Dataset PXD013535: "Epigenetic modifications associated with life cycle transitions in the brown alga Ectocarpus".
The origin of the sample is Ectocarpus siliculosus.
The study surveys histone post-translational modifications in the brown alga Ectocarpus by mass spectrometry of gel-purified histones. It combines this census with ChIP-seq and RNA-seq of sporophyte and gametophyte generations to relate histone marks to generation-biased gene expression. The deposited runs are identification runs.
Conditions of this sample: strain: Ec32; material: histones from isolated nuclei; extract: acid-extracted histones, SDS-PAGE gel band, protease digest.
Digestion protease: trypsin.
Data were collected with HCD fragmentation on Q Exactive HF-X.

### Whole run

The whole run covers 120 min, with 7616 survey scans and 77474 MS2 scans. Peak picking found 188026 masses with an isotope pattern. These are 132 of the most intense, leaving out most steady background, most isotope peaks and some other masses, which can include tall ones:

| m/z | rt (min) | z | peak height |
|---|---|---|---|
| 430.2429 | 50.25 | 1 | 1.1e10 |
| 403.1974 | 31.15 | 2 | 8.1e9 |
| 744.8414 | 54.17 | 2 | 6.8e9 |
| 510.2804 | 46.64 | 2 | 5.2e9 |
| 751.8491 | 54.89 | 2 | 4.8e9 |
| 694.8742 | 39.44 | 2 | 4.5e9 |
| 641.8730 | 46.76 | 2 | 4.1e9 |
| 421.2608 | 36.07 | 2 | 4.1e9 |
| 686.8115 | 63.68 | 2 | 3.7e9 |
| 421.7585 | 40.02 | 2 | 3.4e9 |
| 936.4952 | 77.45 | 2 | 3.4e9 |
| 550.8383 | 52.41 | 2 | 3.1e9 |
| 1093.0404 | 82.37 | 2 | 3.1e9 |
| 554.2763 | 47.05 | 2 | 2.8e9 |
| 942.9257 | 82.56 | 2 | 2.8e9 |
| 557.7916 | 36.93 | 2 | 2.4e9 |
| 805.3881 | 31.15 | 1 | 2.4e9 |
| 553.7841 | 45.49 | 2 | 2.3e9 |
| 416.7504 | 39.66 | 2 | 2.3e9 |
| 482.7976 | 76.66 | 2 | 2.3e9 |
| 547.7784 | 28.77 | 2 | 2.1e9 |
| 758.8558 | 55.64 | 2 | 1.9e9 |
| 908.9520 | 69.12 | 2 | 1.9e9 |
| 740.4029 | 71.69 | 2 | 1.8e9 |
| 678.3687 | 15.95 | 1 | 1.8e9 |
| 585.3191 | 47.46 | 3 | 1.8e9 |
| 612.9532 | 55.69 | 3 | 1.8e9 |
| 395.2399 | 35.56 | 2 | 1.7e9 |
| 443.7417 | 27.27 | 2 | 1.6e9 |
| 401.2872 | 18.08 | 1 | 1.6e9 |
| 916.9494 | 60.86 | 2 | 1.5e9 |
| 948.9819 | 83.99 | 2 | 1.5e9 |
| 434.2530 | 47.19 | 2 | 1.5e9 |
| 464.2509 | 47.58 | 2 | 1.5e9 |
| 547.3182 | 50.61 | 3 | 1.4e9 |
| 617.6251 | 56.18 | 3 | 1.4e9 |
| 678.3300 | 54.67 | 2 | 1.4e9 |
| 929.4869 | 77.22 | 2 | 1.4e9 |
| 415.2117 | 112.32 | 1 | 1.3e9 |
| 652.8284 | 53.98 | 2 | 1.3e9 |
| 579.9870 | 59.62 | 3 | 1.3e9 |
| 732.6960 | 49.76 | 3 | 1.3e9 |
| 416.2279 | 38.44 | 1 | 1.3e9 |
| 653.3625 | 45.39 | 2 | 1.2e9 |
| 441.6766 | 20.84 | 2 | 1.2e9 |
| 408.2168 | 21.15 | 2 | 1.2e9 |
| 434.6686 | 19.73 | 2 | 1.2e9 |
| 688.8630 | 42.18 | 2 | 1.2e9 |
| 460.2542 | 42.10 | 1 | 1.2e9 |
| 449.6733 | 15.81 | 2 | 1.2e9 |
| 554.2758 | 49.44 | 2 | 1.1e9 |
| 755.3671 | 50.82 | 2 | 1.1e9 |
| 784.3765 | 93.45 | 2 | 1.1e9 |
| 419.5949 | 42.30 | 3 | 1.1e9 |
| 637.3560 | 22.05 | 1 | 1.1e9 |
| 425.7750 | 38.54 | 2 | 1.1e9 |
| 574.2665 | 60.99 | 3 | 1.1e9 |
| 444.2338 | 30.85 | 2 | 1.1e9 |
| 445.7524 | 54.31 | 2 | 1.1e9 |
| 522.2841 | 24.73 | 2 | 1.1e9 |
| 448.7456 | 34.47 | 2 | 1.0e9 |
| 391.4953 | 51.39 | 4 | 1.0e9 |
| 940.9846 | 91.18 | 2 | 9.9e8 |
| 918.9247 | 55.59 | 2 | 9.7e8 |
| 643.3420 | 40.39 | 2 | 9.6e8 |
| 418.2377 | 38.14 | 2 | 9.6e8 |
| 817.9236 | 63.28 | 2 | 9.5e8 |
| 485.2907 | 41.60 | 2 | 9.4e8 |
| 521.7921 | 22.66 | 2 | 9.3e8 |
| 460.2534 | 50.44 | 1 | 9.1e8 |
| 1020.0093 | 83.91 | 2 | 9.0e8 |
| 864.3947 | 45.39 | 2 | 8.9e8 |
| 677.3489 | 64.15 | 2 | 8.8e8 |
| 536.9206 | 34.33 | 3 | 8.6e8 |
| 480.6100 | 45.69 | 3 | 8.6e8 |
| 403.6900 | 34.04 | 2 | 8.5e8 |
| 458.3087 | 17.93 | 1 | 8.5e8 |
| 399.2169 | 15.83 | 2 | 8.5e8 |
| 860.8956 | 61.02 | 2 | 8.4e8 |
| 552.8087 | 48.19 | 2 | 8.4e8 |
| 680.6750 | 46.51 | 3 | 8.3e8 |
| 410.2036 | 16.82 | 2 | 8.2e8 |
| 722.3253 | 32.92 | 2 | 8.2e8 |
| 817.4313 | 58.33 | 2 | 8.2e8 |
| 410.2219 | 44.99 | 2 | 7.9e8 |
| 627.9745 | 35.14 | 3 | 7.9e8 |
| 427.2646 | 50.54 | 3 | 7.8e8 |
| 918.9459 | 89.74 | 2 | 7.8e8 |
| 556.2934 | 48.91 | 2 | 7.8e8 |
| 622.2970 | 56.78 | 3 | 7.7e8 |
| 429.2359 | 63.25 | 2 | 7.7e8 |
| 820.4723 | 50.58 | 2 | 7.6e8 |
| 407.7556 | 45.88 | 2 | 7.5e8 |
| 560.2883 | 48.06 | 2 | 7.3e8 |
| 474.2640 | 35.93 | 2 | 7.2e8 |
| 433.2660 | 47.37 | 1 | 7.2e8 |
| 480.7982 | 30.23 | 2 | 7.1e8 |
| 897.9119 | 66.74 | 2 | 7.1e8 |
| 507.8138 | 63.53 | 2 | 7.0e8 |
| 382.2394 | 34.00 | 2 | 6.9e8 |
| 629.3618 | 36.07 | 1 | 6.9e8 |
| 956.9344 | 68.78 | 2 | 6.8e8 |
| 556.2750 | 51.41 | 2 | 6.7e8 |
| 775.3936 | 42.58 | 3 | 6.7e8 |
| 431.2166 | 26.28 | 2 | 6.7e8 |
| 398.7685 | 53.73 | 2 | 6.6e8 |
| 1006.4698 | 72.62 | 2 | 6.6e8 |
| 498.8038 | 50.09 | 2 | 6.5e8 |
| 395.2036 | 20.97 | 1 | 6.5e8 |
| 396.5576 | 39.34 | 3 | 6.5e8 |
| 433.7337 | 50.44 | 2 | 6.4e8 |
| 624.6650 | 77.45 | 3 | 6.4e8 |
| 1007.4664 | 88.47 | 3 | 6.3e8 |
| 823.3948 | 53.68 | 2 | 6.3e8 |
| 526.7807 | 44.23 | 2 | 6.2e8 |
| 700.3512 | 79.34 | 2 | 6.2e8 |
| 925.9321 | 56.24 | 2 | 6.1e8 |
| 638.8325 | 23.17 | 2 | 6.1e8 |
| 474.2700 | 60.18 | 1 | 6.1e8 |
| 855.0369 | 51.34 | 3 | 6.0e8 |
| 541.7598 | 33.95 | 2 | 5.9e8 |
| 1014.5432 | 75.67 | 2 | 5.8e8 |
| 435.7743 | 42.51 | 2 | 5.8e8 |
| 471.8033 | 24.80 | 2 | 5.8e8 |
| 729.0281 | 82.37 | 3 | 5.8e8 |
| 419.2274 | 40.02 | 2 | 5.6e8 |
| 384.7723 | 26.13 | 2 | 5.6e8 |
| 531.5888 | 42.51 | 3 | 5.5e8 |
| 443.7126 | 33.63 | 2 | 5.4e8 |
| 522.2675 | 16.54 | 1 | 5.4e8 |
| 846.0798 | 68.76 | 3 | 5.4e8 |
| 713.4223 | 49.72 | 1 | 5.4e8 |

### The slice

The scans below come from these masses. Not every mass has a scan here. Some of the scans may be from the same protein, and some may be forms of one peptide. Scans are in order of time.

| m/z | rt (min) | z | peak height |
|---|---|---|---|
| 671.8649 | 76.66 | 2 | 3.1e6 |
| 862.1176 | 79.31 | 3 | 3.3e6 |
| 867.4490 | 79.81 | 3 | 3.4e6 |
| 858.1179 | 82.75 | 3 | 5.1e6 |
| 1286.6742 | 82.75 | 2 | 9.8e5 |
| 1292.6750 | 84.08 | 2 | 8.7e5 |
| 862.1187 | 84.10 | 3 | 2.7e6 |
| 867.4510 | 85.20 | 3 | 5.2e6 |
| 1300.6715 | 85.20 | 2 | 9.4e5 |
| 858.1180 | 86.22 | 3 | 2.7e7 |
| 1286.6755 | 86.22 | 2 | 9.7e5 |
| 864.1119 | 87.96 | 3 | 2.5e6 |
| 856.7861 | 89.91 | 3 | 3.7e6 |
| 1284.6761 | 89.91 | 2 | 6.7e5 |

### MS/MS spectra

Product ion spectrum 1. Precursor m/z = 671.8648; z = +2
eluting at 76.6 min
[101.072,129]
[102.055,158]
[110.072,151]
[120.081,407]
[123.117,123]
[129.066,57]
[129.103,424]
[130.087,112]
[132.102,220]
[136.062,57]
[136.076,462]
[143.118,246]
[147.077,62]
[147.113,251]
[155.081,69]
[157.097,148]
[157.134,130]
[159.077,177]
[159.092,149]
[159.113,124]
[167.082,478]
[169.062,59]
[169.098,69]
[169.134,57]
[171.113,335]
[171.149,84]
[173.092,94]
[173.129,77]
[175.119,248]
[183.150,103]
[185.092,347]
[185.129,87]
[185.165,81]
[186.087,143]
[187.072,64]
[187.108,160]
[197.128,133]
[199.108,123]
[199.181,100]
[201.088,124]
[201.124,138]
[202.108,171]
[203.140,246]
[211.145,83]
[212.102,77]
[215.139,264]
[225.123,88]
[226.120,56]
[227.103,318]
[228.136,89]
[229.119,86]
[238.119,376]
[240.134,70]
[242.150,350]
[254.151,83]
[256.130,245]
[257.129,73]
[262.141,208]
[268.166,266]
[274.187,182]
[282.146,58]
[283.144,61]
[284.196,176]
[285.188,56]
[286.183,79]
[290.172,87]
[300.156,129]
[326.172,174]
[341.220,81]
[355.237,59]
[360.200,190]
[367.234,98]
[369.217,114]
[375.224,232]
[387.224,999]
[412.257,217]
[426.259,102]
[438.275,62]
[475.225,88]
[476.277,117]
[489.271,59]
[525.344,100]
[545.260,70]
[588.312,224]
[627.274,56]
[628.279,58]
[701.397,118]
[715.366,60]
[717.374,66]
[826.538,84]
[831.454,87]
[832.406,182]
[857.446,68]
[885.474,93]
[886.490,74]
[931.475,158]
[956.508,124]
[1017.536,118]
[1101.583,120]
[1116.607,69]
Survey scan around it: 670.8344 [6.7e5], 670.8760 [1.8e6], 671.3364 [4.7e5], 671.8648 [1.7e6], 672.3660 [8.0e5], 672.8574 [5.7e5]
Ranking:
  AVLQITSDGAPSAL (prob. 0.99)
Source protein: Fructose-bisphosphate aldolase (FBA1, D7FNZ9)
Peaks accounted for:
  101.07 imm(Q)
  132.10 y(1)
  143.12 a(2)
  171.11 b(2)
  185.13 y(2)-H2O
  203.14 y(2)
  226.12 internal GAP
  238.12 internal APS-H2O
  256.13 internal APS
  284.20 b(3)
  290.17 y(3)
  341.22 internal VLQ
  355.24 internal LQI
  369.22 y(4)-H2O
  387.22 y(4)
  412.26 b(4)
  525.34 b(5)
  885.47 b(9)
  931.48 y(10)
  956.51 b(10)

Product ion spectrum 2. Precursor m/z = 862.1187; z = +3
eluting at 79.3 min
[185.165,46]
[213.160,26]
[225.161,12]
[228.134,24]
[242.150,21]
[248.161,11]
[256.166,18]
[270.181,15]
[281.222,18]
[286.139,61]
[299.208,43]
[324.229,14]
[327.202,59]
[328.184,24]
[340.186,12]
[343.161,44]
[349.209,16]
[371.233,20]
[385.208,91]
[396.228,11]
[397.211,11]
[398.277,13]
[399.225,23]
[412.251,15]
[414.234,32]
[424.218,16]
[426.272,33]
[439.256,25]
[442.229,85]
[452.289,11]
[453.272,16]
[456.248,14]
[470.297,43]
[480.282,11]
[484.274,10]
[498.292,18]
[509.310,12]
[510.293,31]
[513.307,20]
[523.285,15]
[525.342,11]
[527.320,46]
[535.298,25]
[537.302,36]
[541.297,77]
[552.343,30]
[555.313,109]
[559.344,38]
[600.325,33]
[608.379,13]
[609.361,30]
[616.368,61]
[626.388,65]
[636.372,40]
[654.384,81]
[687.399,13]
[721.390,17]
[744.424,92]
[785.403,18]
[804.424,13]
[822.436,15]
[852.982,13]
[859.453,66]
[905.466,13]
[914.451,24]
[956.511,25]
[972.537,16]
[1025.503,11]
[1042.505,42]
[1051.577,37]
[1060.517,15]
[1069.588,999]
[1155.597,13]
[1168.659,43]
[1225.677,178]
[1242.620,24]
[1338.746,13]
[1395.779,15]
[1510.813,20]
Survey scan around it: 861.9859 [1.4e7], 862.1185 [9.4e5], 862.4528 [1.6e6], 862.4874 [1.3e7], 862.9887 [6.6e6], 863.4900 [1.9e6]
Ranking:
  AVLQITSDGAPSALSIQENAW[Oxidation]GLAR (prob. 0.35)
Source protein: Fructose-bisphosphate aldolase (FBA1, D7FNZ9), if the peptide is right
Peaks accounted for:
  412.25 b(4)
  525.34 b(5)
  608.38 b(6)-H2O
  609.36 b(6)-NH3
  626.39 b(6)
  914.45 y(8)-H2O
  956.51 b(10)
  1042.51 y(9)-H2O
  1060.52 y(9)
  1155.60 y(10)-H2O
  1242.62 y(11)-H2O

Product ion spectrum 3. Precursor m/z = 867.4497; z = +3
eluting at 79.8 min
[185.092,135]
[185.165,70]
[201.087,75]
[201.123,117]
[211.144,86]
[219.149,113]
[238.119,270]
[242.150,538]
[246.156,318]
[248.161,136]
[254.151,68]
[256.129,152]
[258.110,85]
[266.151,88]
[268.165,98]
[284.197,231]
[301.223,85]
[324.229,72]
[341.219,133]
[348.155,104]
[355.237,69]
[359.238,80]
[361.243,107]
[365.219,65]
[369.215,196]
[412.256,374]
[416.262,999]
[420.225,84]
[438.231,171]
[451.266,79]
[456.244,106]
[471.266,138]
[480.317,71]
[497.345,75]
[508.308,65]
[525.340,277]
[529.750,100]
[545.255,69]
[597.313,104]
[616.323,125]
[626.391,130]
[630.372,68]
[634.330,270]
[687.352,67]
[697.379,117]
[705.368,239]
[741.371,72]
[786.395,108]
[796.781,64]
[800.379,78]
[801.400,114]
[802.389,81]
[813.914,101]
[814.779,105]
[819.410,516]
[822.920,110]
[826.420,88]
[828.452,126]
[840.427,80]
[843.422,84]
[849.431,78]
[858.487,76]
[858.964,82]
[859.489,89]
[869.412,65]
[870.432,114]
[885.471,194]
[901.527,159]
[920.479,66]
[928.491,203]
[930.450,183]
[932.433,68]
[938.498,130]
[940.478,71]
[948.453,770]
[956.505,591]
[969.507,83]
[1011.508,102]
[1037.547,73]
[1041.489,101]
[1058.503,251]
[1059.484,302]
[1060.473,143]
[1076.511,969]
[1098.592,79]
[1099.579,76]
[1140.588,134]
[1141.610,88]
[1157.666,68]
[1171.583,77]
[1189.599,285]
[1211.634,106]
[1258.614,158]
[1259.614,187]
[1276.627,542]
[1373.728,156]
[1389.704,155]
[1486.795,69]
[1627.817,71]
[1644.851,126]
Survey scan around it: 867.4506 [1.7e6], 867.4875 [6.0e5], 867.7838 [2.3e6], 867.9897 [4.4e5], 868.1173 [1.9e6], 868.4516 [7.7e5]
Against scan 1, this peptide measures about 1257.61 Da heavier. Recurring here: that scan's b(3), b(4), b(5), b(9) and b(10). Moved by the same mass: scan 1's y(1) to 1389.70 (y(12) here).
Ranking:
  AVLQITSDGAPSALSIQENAW[Dioxidation]GLAR (prob. 0.90)
Source protein: Fructose-bisphosphate aldolase (FBA1, D7FNZ9)
Peaks accounted for:
  185.09 internal PS
  201.12 internal LS
  238.12 internal APS-H2O
  242.15 internal LQ
  246.16 y(2)
  256.13 internal APS
  258.11 internal QE
  284.20 b(3)
  341.22 internal VLQ
  355.24 internal LQI
  359.24 y(3)
  369.22 internal PSAL
  412.26 b(4)
  416.26 y(4)
  456.24 internal PSALS
  497.35 a(5)
  508.31 b(5)-NH3
  525.34 b(5)
  529.75 y(9)-H2O++
  626.39 b(6)
  634.33 y(5)
  705.37 y(6)
  802.39 y(7)-NH3
  813.91 y(15)-H2O++
  819.41 y(7)
  822.92 y(15)++
  828.45 b(8)
  849.43 y(16)-H2O++
  885.47 b(9)
  930.45 y(8)-H2O
  938.50 b(10)-H2O
  948.45 y(8)
  956.51 b(10)
  1058.50 y(9)-H2O
  1059.48 y(9)-NH3
  1076.51 y(9)
  1140.59 b(12)
  1171.58 y(10)-H2O
  1189.60 y(10)
  1211.63 b(13)
  1258.61 y(11)-H2O
  1259.61 y(11)-H2O 13C
  1276.63 y(11)
  1389.70 y(12)
  1627.82 y(15)-NH3

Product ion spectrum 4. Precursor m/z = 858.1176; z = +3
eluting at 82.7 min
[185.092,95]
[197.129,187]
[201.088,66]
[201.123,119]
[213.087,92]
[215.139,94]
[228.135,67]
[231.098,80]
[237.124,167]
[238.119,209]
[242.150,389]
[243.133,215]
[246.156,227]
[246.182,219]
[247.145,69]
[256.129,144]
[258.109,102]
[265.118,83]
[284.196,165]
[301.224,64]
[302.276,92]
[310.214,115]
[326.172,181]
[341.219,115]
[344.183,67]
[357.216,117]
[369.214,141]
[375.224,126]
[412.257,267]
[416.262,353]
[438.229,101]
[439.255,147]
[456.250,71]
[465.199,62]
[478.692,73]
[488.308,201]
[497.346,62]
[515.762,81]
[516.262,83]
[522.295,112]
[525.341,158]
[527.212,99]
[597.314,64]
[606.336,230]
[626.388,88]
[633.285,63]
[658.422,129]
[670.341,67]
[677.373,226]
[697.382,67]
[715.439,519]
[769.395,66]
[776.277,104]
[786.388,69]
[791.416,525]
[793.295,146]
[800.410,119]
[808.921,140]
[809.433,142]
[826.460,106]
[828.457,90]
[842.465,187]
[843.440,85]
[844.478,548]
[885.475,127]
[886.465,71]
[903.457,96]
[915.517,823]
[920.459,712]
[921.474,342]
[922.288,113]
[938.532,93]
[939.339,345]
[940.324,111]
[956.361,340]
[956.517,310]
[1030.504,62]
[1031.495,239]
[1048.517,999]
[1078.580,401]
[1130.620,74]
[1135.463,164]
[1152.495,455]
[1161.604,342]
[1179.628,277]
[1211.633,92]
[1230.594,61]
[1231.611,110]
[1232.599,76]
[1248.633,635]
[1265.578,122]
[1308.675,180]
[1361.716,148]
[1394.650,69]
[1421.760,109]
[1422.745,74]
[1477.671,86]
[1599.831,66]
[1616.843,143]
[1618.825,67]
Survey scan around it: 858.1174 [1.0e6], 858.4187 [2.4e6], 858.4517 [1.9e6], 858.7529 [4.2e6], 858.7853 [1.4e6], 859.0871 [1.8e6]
Relative to scan 3, the neutral mass is about 28.00 Da lighter. Shared peaks include that scan's b(3), b(4), b(5), b(6), b(9), b(13), y(2) and y(4). Shifted by that mass: that scan's y(5) to 606.34, y(6) to 677.37, y(7) to 791.42, y(8) to 920.46, y(9) to 1048.52.
Ranking:
  AVLQITSDGAPSALSIQENAW[Trp->Kynurenin]GLAR (prob. 0.90)
Source protein: Fructose-bisphosphate aldolase (FBA1, D7FNZ9)
Peaks accounted for:
  238.12 internal APS-H2O
  242.15 internal GLA
  246.16 y(2)
  256.13 internal APS
  284.20 b(3)
  341.22 internal VLQ
  369.21 internal PSAL
  412.26 b(4)
  416.26 y(4)
  497.35 a(5)
  515.76 y(9)-H2O++
  516.26 y(9)-H2O++ 13C
  525.34 b(5)
  606.34 y(5)
  626.39 b(6)
  677.37 y(6)
  791.42 y(7)
  800.41 y(15)-NH3++
  808.92 y(15)++
  885.48 b(9)
  920.46 y(8)
  1030.50 y(9)-H2O
  1031.50 y(9)-NH3
  1048.52 y(9)
  1161.60 y(10)
  1211.63 b(13)
  1231.61 y(11)-NH3
  1248.63 y(11)
  1361.72 y(12)
  1599.83 y(15)-NH3
  1616.84 y(15)

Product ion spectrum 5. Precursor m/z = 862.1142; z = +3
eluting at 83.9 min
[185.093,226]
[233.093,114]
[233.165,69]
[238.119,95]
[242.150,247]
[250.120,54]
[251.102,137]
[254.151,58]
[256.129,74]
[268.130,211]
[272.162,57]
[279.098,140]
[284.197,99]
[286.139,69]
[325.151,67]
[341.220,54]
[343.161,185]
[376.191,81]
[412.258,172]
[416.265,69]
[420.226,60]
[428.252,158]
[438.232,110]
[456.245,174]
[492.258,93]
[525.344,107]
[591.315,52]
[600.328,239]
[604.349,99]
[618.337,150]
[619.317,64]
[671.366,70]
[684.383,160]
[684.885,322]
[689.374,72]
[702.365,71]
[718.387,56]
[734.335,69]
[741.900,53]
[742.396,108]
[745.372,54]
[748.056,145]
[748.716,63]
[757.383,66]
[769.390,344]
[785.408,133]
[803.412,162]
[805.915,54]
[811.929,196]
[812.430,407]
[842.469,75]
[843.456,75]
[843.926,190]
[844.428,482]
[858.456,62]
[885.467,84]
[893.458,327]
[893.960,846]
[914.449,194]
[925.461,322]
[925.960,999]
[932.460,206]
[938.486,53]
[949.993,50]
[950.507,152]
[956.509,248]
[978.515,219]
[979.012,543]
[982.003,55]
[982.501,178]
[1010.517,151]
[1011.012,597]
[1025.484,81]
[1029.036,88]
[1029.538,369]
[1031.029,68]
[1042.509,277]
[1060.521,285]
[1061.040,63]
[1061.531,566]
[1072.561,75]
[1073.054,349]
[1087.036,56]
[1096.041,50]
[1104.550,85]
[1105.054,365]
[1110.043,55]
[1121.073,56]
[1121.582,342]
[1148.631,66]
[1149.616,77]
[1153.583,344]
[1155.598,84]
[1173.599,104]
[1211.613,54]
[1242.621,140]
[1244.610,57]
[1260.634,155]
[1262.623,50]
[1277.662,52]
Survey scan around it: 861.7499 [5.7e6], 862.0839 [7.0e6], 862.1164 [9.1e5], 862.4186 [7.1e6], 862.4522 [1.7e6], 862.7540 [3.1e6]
Compared with scan 4, this peptide measures about 11.99 Da heavier. Recurring here: that scan's b(3), b(4), b(5), b(9), b(13) and y(4). Shifted by that mass: scan 4's y(5) to 618.34, y(6) to 689.37, y(7) to 803.41, y(8) to 932.46, y(9) to 1060.52.
Ranking:
  AVLQITSDGAPSALSIQENAW[Oxidation]GLAR (prob. 0.90)
Source protein: Fructose-bisphosphate aldolase (FBA1, D7FNZ9)
Peaks accounted for:
  284.20 b(3)
  412.26 b(4)
  416.27 y(4)
  525.34 b(5)
  618.34 y(5)
  689.37 y(6)
  757.38 y(14)-H2O++
  803.41 y(7)
  805.92 y(15)-H2O++
  885.47 b(9)
  914.45 y(8)-H2O
  932.46 y(8)
  938.49 b(10)-H2O
  956.51 b(10)
  1042.51 y(9)-H2O
  1060.52 y(9)
  1087.04 y(21)++
  1155.60 y(10)-H2O
  1173.60 y(10)
  1211.61 b(13)
  1242.62 y(11)-H2O
  1260.63 y(11)

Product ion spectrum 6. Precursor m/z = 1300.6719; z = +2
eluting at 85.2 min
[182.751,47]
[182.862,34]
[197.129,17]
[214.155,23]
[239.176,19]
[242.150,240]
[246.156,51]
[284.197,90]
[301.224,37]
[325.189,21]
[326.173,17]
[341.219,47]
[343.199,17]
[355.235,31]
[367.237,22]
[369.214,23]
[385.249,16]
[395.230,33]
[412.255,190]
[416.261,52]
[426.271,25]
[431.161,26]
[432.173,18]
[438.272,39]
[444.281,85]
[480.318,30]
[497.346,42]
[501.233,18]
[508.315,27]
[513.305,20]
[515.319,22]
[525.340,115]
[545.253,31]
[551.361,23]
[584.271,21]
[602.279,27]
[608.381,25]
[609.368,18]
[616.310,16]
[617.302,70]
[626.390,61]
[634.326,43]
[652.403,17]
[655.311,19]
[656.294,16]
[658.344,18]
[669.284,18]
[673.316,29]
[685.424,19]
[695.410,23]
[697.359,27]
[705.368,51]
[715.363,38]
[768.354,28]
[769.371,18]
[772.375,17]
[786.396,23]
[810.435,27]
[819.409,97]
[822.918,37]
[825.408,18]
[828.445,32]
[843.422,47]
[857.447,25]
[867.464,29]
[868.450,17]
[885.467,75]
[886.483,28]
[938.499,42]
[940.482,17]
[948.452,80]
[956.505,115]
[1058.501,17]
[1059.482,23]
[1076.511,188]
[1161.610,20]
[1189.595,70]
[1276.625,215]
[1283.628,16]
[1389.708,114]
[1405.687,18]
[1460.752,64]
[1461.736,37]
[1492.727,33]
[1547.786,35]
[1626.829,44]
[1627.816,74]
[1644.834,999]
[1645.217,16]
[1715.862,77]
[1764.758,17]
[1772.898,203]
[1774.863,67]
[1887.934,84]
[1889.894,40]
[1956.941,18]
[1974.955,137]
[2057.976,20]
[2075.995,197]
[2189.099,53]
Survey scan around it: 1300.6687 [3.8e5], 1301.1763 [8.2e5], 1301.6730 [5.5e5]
The same neutral mass as scan 3, at another charge, but 5 min later. Shared peaks include scan 3's y(6), y(7), y(8), y(9), y(10), y(11), y(12) and y(15)++.
Ranking:
  AVLQITSDGAPSALSIQENAW[Dioxidation]GLAR (prob. 0.90)
Source protein: Fructose-bisphosphate aldolase (FBA1, D7FNZ9)
Peaks accounted for:
  214.16 internal LQ-CO
  242.15 internal LQ
  246.16 y(2)
  284.20 b(3)
  325.19 internal QIT-H2O
  341.22 internal VLQ
  343.20 internal QIT
  355.24 internal LQI
  369.21 internal PSAL
  395.23 b(4)-NH3
  412.26 b(4)
  416.26 y(4)
  497.35 a(5)
  508.32 b(5)-NH3
  525.34 b(5)
  608.38 b(6)-H2O
  609.37 b(6)-NH3
  617.30 y(5)-NH3
  626.39 b(6)
  634.33 y(5)
  695.41 b(7)-H2O
  705.37 y(6)
  810.44 b(8)-H2O
  819.41 y(7)
  822.92 y(15)++
  828.45 b(8)
  867.46 b(9)-H2O
  868.45 b(9)-NH3
  885.47 b(9)
  938.50 b(10)-H2O
  948.45 y(8)
  956.51 b(10)
  1058.50 y(9)-H2O
  1059.48 y(9)-NH3
  1076.51 y(9)
  1189.60 y(10)
  1276.63 y(11)
  1389.71 y(12)
  1460.75 y(13)
  1547.79 y(14)
  1626.83 y(15)-H2O
  1627.82 y(15)-NH3
  1644.83 y(15)
  1715.86 y(16)
  1772.90 y(17)
  1887.93 y(18)
  1956.94 y(19)-H2O
  1974.96 y(19)
  2057.98 y(20)-H2O
  2076.00 y(20)
  2189.10 y(21)

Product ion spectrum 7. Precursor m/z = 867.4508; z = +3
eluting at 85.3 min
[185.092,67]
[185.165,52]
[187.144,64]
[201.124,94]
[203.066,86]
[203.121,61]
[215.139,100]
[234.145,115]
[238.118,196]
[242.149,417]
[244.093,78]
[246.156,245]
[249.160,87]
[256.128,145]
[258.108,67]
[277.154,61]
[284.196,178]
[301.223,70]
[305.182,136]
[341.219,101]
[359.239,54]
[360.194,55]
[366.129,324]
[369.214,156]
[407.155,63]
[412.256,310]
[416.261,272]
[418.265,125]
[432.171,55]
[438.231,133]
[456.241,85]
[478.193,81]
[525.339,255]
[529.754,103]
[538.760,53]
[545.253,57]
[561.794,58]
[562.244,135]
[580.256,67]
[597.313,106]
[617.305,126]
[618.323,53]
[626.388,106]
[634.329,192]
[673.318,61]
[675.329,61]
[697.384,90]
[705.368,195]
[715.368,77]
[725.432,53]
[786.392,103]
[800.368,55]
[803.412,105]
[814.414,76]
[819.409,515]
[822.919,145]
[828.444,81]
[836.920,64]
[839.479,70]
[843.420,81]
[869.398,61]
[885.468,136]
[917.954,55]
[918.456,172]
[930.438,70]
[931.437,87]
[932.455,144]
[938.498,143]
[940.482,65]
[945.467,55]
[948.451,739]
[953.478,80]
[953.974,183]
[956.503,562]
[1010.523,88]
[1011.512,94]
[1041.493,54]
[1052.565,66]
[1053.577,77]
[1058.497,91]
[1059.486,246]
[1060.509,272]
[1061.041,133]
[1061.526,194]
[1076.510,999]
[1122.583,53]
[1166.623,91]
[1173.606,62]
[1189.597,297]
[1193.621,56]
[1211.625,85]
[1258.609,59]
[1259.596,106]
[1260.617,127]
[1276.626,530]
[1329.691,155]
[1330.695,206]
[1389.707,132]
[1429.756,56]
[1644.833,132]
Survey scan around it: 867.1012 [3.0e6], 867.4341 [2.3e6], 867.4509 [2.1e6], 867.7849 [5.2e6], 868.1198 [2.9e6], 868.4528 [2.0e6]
The same neutral mass as scan 6, at another charge and at about the same time. Recurring here: that scan's y(7), y(8), y(9), y(10), y(11), y(12), y(15) and y(15)++.
Ranking:
  AVLQITSDGAPSALSIQENAW[Dioxidation]GLAR (prob. 0.90)
Source protein: Fructose-bisphosphate aldolase (FBA1, D7FNZ9)
Peaks accounted for:
  185.09 internal PS
  187.14 internal IT-CO
  201.12 internal LS
  203.07 internal SD
  215.14 internal IT
  238.12 internal APS-H2O
  242.15 internal LQ
  244.09 internal EN
  246.16 y(2)
  256.13 internal APS
  258.11 internal QE
  284.20 b(3)
  341.22 internal VLQ
  359.24 y(3)
  369.21 internal PSAL
  412.26 b(4)
  416.26 y(4)
  456.24 internal PSALS
  525.34 b(5)
  529.75 y(9)-H2O++
  538.76 y(9)++
  617.31 y(5)-NH3
  626.39 b(6)
  634.33 y(5)
  705.37 y(6)
  814.41 y(15)-NH3++
  819.41 y(7)
  822.92 y(15)++
  828.44 b(8)
  885.47 b(9)
  930.44 y(8)-H2O
  938.50 b(10)-H2O
  948.45 y(8)
  956.50 b(10)
  1058.50 y(9)-H2O
  1059.49 y(9)-NH3
  1076.51 y(9)
  1122.58 b(12)-H2O
  1189.60 y(10)
  1193.62 b(13)-H2O
  1211.63 b(13)
  1258.61 y(11)-H2O
  1259.60 y(11)-NH3
  1276.63 y(11)
  1389.71 y(12)
  1644.83 y(15)

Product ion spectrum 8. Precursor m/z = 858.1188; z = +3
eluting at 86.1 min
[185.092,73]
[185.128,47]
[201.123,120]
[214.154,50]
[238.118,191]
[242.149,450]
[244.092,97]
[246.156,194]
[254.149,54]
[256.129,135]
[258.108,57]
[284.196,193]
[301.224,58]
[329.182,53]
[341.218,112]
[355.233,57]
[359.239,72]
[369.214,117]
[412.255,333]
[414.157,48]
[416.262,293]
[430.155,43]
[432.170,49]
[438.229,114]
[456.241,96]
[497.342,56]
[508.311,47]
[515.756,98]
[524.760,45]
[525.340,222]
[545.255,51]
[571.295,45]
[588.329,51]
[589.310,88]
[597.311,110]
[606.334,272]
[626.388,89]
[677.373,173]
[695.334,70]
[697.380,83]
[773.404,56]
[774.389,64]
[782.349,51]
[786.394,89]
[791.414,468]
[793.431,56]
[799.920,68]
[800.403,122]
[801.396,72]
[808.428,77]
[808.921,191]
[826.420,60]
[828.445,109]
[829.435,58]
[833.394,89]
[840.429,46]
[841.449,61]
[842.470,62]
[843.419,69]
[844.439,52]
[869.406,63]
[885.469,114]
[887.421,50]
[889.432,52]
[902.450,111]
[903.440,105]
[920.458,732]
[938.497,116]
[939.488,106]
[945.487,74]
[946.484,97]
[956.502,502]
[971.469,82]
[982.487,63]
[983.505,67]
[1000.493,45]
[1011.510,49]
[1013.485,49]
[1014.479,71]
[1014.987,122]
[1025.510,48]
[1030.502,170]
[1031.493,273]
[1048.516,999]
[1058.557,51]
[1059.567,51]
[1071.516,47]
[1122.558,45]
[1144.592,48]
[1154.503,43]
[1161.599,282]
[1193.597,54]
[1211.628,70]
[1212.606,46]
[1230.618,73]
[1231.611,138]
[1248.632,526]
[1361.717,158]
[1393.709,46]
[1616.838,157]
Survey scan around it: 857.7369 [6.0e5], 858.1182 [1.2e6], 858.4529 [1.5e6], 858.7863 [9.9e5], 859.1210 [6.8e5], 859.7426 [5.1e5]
The same precursor as scan 4, but 3 min later. Recurring here: scan 4's y(7), y(8), y(9), y(10), y(11), y(12), y(15) and y(15)++.
Ranking:
  AVLQITSDGAPSALSIQENAW[Trp->Kynurenin]GLAR (prob. 0.90)
Source protein: Fructose-bisphosphate aldolase (FBA1, D7FNZ9)
Peaks accounted for:
  185.09 internal PS
  185.13 internal AL
  201.12 internal LS
  214.15 internal LQ-CO
  238.12 internal APS-H2O
  242.15 internal LQ
  244.09 internal EN
  246.16 y(2)
  256.13 internal APS
  258.11 internal QE
  284.20 b(3)
  329.18 internal SIQ
  341.22 internal VLQ
  355.23 internal LQI
  359.24 y(3)
  369.21 internal PSAL
  412.26 b(4)
  416.26 y(4)
  456.24 internal PSALS
  497.34 a(5)
  508.31 b(5)-NH3
  515.76 y(9)-H2O++
  524.76 y(9)++
  525.34 b(5)
  589.31 y(5)-NH3
  606.33 y(5)
  626.39 b(6)
  677.37 y(6)
  774.39 y(7)-NH3
  791.41 y(7)
  799.92 y(15)-H2O++
  800.40 y(15)-NH3++
  808.92 y(15)++
  828.45 b(8)
  844.44 y(16)++
  885.47 b(9)
  902.45 y(8)-H2O
  920.46 y(8)
  938.50 b(10)-H2O
  956.50 b(10)
  1030.50 y(9)-H2O
  1031.49 y(9)-NH3
  1048.52 y(9)
  1161.60 y(10)
  1211.63 b(13)
  1230.62 y(11)-H2O
  1231.61 y(11)-NH3
  1248.63 y(11)
  1361.72 y(12)
  1616.84 y(15)

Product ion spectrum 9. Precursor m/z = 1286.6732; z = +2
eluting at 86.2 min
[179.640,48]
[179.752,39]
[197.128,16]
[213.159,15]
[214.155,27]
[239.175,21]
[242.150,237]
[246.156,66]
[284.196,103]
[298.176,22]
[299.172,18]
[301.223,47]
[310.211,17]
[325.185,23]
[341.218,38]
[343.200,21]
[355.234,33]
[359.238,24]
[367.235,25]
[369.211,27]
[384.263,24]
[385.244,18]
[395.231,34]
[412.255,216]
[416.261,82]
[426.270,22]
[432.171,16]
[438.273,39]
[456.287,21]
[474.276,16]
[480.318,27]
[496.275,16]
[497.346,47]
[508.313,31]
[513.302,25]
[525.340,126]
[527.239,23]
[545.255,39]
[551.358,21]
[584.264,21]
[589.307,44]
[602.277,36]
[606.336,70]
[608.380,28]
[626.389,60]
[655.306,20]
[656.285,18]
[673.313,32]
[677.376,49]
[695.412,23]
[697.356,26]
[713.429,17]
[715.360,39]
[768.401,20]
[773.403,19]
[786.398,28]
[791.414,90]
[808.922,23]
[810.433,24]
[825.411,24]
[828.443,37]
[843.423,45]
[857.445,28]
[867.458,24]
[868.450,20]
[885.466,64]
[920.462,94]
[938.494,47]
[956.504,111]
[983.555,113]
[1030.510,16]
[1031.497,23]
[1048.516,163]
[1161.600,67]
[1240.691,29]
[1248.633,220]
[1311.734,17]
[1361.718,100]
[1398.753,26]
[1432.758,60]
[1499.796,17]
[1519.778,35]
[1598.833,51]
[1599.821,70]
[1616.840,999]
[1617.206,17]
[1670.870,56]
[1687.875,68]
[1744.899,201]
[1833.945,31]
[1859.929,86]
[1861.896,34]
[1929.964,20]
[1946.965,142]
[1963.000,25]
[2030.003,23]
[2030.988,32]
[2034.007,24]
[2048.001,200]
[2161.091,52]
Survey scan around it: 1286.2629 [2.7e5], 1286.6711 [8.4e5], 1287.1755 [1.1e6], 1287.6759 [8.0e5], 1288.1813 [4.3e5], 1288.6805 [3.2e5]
Same neutral mass as scan 4, in a different charge state, but 3 min later. The peaks in common include that scan's y(7), y(8), y(9), y(10), y(11), y(12), y(15) and y(15)++.
Ranking:
  AVLQITSDGAPSALSIQENAW[Trp->Kynurenin]GLAR (prob. 0.90)
Source protein: Fructose-bisphosphate aldolase (FBA1, D7FNZ9)
Peaks accounted for:
  213.16 internal VL
  214.16 internal LQ-CO
  242.15 internal LQ
  246.16 y(2)
  284.20 b(3)
  325.19 internal QIT-H2O
  341.22 internal VLQ
  343.20 internal QIT
  355.23 internal LQI
  359.24 y(3)
  369.21 internal PSAL
  384.26 a(4)
  385.24 internal ALSI
  395.23 b(4)-NH3
  412.26 b(4)
  416.26 y(4)
  497.35 a(5)
  508.31 b(5)-NH3
  525.34 b(5)
  589.31 y(5)-NH3
  606.34 y(5)
  608.38 b(6)-H2O
  626.39 b(6)
  677.38 y(6)
  695.41 b(7)-H2O
  791.41 y(7)
  808.92 y(15)++
  810.43 b(8)-H2O
  828.44 b(8)
  867.46 b(9)-H2O
  885.47 b(9)
  920.46 y(8)
  938.49 b(10)-H2O
  956.50 b(10)
  1030.51 y(9)-H2O
  1031.50 y(9)-NH3
  1048.52 y(9)
  1161.60 y(10)
  1248.63 y(11)
  1361.72 y(12)
  1432.76 y(13)
  1519.78 y(14)
  1598.83 y(15)-H2O
  1599.82 y(15)-NH3
  1616.84 y(15)
  1687.88 y(16)
  1744.90 y(17)
  1859.93 y(18)
  1946.97 y(19)
  2030.00 y(20)-H2O
  2030.99 y(20)-NH3
  2048.00 y(20)
  2161.09 y(21)

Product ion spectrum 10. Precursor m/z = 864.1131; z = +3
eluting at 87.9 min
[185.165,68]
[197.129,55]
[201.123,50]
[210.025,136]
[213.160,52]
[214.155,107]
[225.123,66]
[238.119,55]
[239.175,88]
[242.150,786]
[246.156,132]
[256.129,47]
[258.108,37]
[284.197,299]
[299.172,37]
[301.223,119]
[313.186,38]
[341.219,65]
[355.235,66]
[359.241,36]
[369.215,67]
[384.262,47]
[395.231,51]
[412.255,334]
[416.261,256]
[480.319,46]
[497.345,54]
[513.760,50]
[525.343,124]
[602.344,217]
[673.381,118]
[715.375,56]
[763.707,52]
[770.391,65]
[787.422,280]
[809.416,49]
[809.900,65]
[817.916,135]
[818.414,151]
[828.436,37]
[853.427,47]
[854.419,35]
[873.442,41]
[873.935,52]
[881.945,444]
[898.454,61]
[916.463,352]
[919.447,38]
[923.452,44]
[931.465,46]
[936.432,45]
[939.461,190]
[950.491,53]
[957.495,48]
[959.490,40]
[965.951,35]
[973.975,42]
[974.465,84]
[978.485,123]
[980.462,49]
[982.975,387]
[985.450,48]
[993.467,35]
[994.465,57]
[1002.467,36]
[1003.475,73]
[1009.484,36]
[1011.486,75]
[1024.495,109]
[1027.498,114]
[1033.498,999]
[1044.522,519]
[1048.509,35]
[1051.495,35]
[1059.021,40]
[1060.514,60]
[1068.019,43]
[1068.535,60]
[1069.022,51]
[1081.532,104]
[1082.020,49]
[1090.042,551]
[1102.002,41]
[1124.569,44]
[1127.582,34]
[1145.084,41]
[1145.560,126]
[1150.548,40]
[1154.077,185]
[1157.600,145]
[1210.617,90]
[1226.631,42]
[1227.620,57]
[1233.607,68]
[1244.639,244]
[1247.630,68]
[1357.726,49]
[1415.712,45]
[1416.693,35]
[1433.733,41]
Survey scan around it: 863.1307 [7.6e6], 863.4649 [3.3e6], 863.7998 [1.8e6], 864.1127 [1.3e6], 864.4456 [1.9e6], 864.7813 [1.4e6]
Ranking: not identified

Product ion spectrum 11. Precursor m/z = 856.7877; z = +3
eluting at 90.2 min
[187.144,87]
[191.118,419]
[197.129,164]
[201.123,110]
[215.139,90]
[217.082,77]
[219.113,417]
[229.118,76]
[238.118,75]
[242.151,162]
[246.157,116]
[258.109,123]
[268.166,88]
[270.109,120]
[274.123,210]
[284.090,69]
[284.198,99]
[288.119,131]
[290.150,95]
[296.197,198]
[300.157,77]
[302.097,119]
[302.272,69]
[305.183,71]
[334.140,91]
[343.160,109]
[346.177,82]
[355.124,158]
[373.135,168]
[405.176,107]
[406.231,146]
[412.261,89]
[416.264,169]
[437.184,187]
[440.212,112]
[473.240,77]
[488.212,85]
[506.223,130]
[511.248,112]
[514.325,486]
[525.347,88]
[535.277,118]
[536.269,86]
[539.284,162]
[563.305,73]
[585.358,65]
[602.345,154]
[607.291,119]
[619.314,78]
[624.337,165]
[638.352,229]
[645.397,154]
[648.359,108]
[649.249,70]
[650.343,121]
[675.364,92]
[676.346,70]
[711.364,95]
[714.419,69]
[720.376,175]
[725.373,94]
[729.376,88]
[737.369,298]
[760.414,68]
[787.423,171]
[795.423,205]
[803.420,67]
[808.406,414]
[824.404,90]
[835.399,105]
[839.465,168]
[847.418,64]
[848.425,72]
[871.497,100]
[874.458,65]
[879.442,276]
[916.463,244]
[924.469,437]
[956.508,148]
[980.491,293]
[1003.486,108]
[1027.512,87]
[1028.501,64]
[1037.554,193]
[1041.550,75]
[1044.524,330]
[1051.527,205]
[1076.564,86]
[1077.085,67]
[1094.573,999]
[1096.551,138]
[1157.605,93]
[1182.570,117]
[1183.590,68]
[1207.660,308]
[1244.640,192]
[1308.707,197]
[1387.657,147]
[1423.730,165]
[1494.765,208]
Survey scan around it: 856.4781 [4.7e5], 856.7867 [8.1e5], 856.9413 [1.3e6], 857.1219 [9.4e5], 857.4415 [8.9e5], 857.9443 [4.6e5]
Against scan 4, this peptide measures about 3.99 Da lighter. The peaks in common include that scan's b(3), b(4), b(5), y(2) and y(4). Shifted by that mass: scan 4's y(5) to 602.35, y(7) to 787.42, y(8) to 916.46, y(9) to 1044.52, y(10) to 1157.61.
Ranking:
  AVLQITSDGAPSALSIQENAWGLAR (prob. 0.90)
Source protein: Fructose-bisphosphate aldolase (FBA1, D7FNZ9)
Peaks accounted for:
  246.16 y(2)
  284.20 b(3)
  412.26 b(4)
  416.26 y(4)
  525.35 b(5)
  602.35 y(5)
  787.42 y(7)
  916.46 y(8)
  956.51 b(10)
  1027.51 y(9)-NH3
  1044.52 y(9)
  1157.61 y(10)
  1244.64 y(11)
Likely co-fragmented peptide: AFADTLGIEFLETSAK (2+), giving b(2) 219.11, b(3) 290.15, y(3) 305.18, b(4) 405.18, y(4) 406.23, b(5) 506.22, y(5) 535.28, b(6) 619.31, y(6) 648.36, y(7) 795.42, y(8) 924.47, y(9) 1037.55, y(10) 1094.57, y(11) 1207.66, y(12) 1308.71, y(13) 1423.73, y(14) 1494.77

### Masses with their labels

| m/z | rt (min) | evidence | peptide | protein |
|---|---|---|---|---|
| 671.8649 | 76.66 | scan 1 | AVLQITSDGAPSAL | FBA1 |
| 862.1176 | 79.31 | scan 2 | AVLQITSDGAPSALSIQENAW[Oxidation]GLAR (only a guess) | FBA1, if the peptide is right |
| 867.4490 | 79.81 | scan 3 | AVLQITSDGAPSALSIQENAW[Dioxidation]GLAR | FBA1 |
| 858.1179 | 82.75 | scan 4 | AVLQITSDGAPSALSIQENAW[Trp->Kynurenin]GLAR | FBA1 |
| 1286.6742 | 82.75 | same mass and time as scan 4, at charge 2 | AVLQITSDGAPSALSIQENAW[Trp->Kynurenin]GLAR | FBA1 |
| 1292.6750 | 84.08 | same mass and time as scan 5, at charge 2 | AVLQITSDGAPSALSIQENAW[Oxidation]GLAR | FBA1 |
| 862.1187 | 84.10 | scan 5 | AVLQITSDGAPSALSIQENAW[Oxidation]GLAR | FBA1 |
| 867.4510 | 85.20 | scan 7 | AVLQITSDGAPSALSIQENAW[Dioxidation]GLAR | FBA1 |
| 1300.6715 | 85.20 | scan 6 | AVLQITSDGAPSALSIQENAW[Dioxidation]GLAR | FBA1 |
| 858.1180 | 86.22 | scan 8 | AVLQITSDGAPSALSIQENAW[Trp->Kynurenin]GLAR | FBA1 |
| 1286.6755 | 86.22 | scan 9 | AVLQITSDGAPSALSIQENAW[Trp->Kynurenin]GLAR | FBA1 |
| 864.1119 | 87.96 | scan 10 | not assigned | - |
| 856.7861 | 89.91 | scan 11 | AVLQITSDGAPSALSIQENAWGLAR | FBA1 |
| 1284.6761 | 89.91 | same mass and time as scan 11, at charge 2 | AVLQITSDGAPSALSIQENAWGLAR | FBA1 |

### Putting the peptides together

- Scans 1, 3, 4, 5, 6, 7, 8, 9 and 11: 2 peptides of Fructose-bisphosphate aldolase (FBA1, D7FNZ9). These scans cover residues 184-208 of its 397 residues. Scan 2 may belong here too.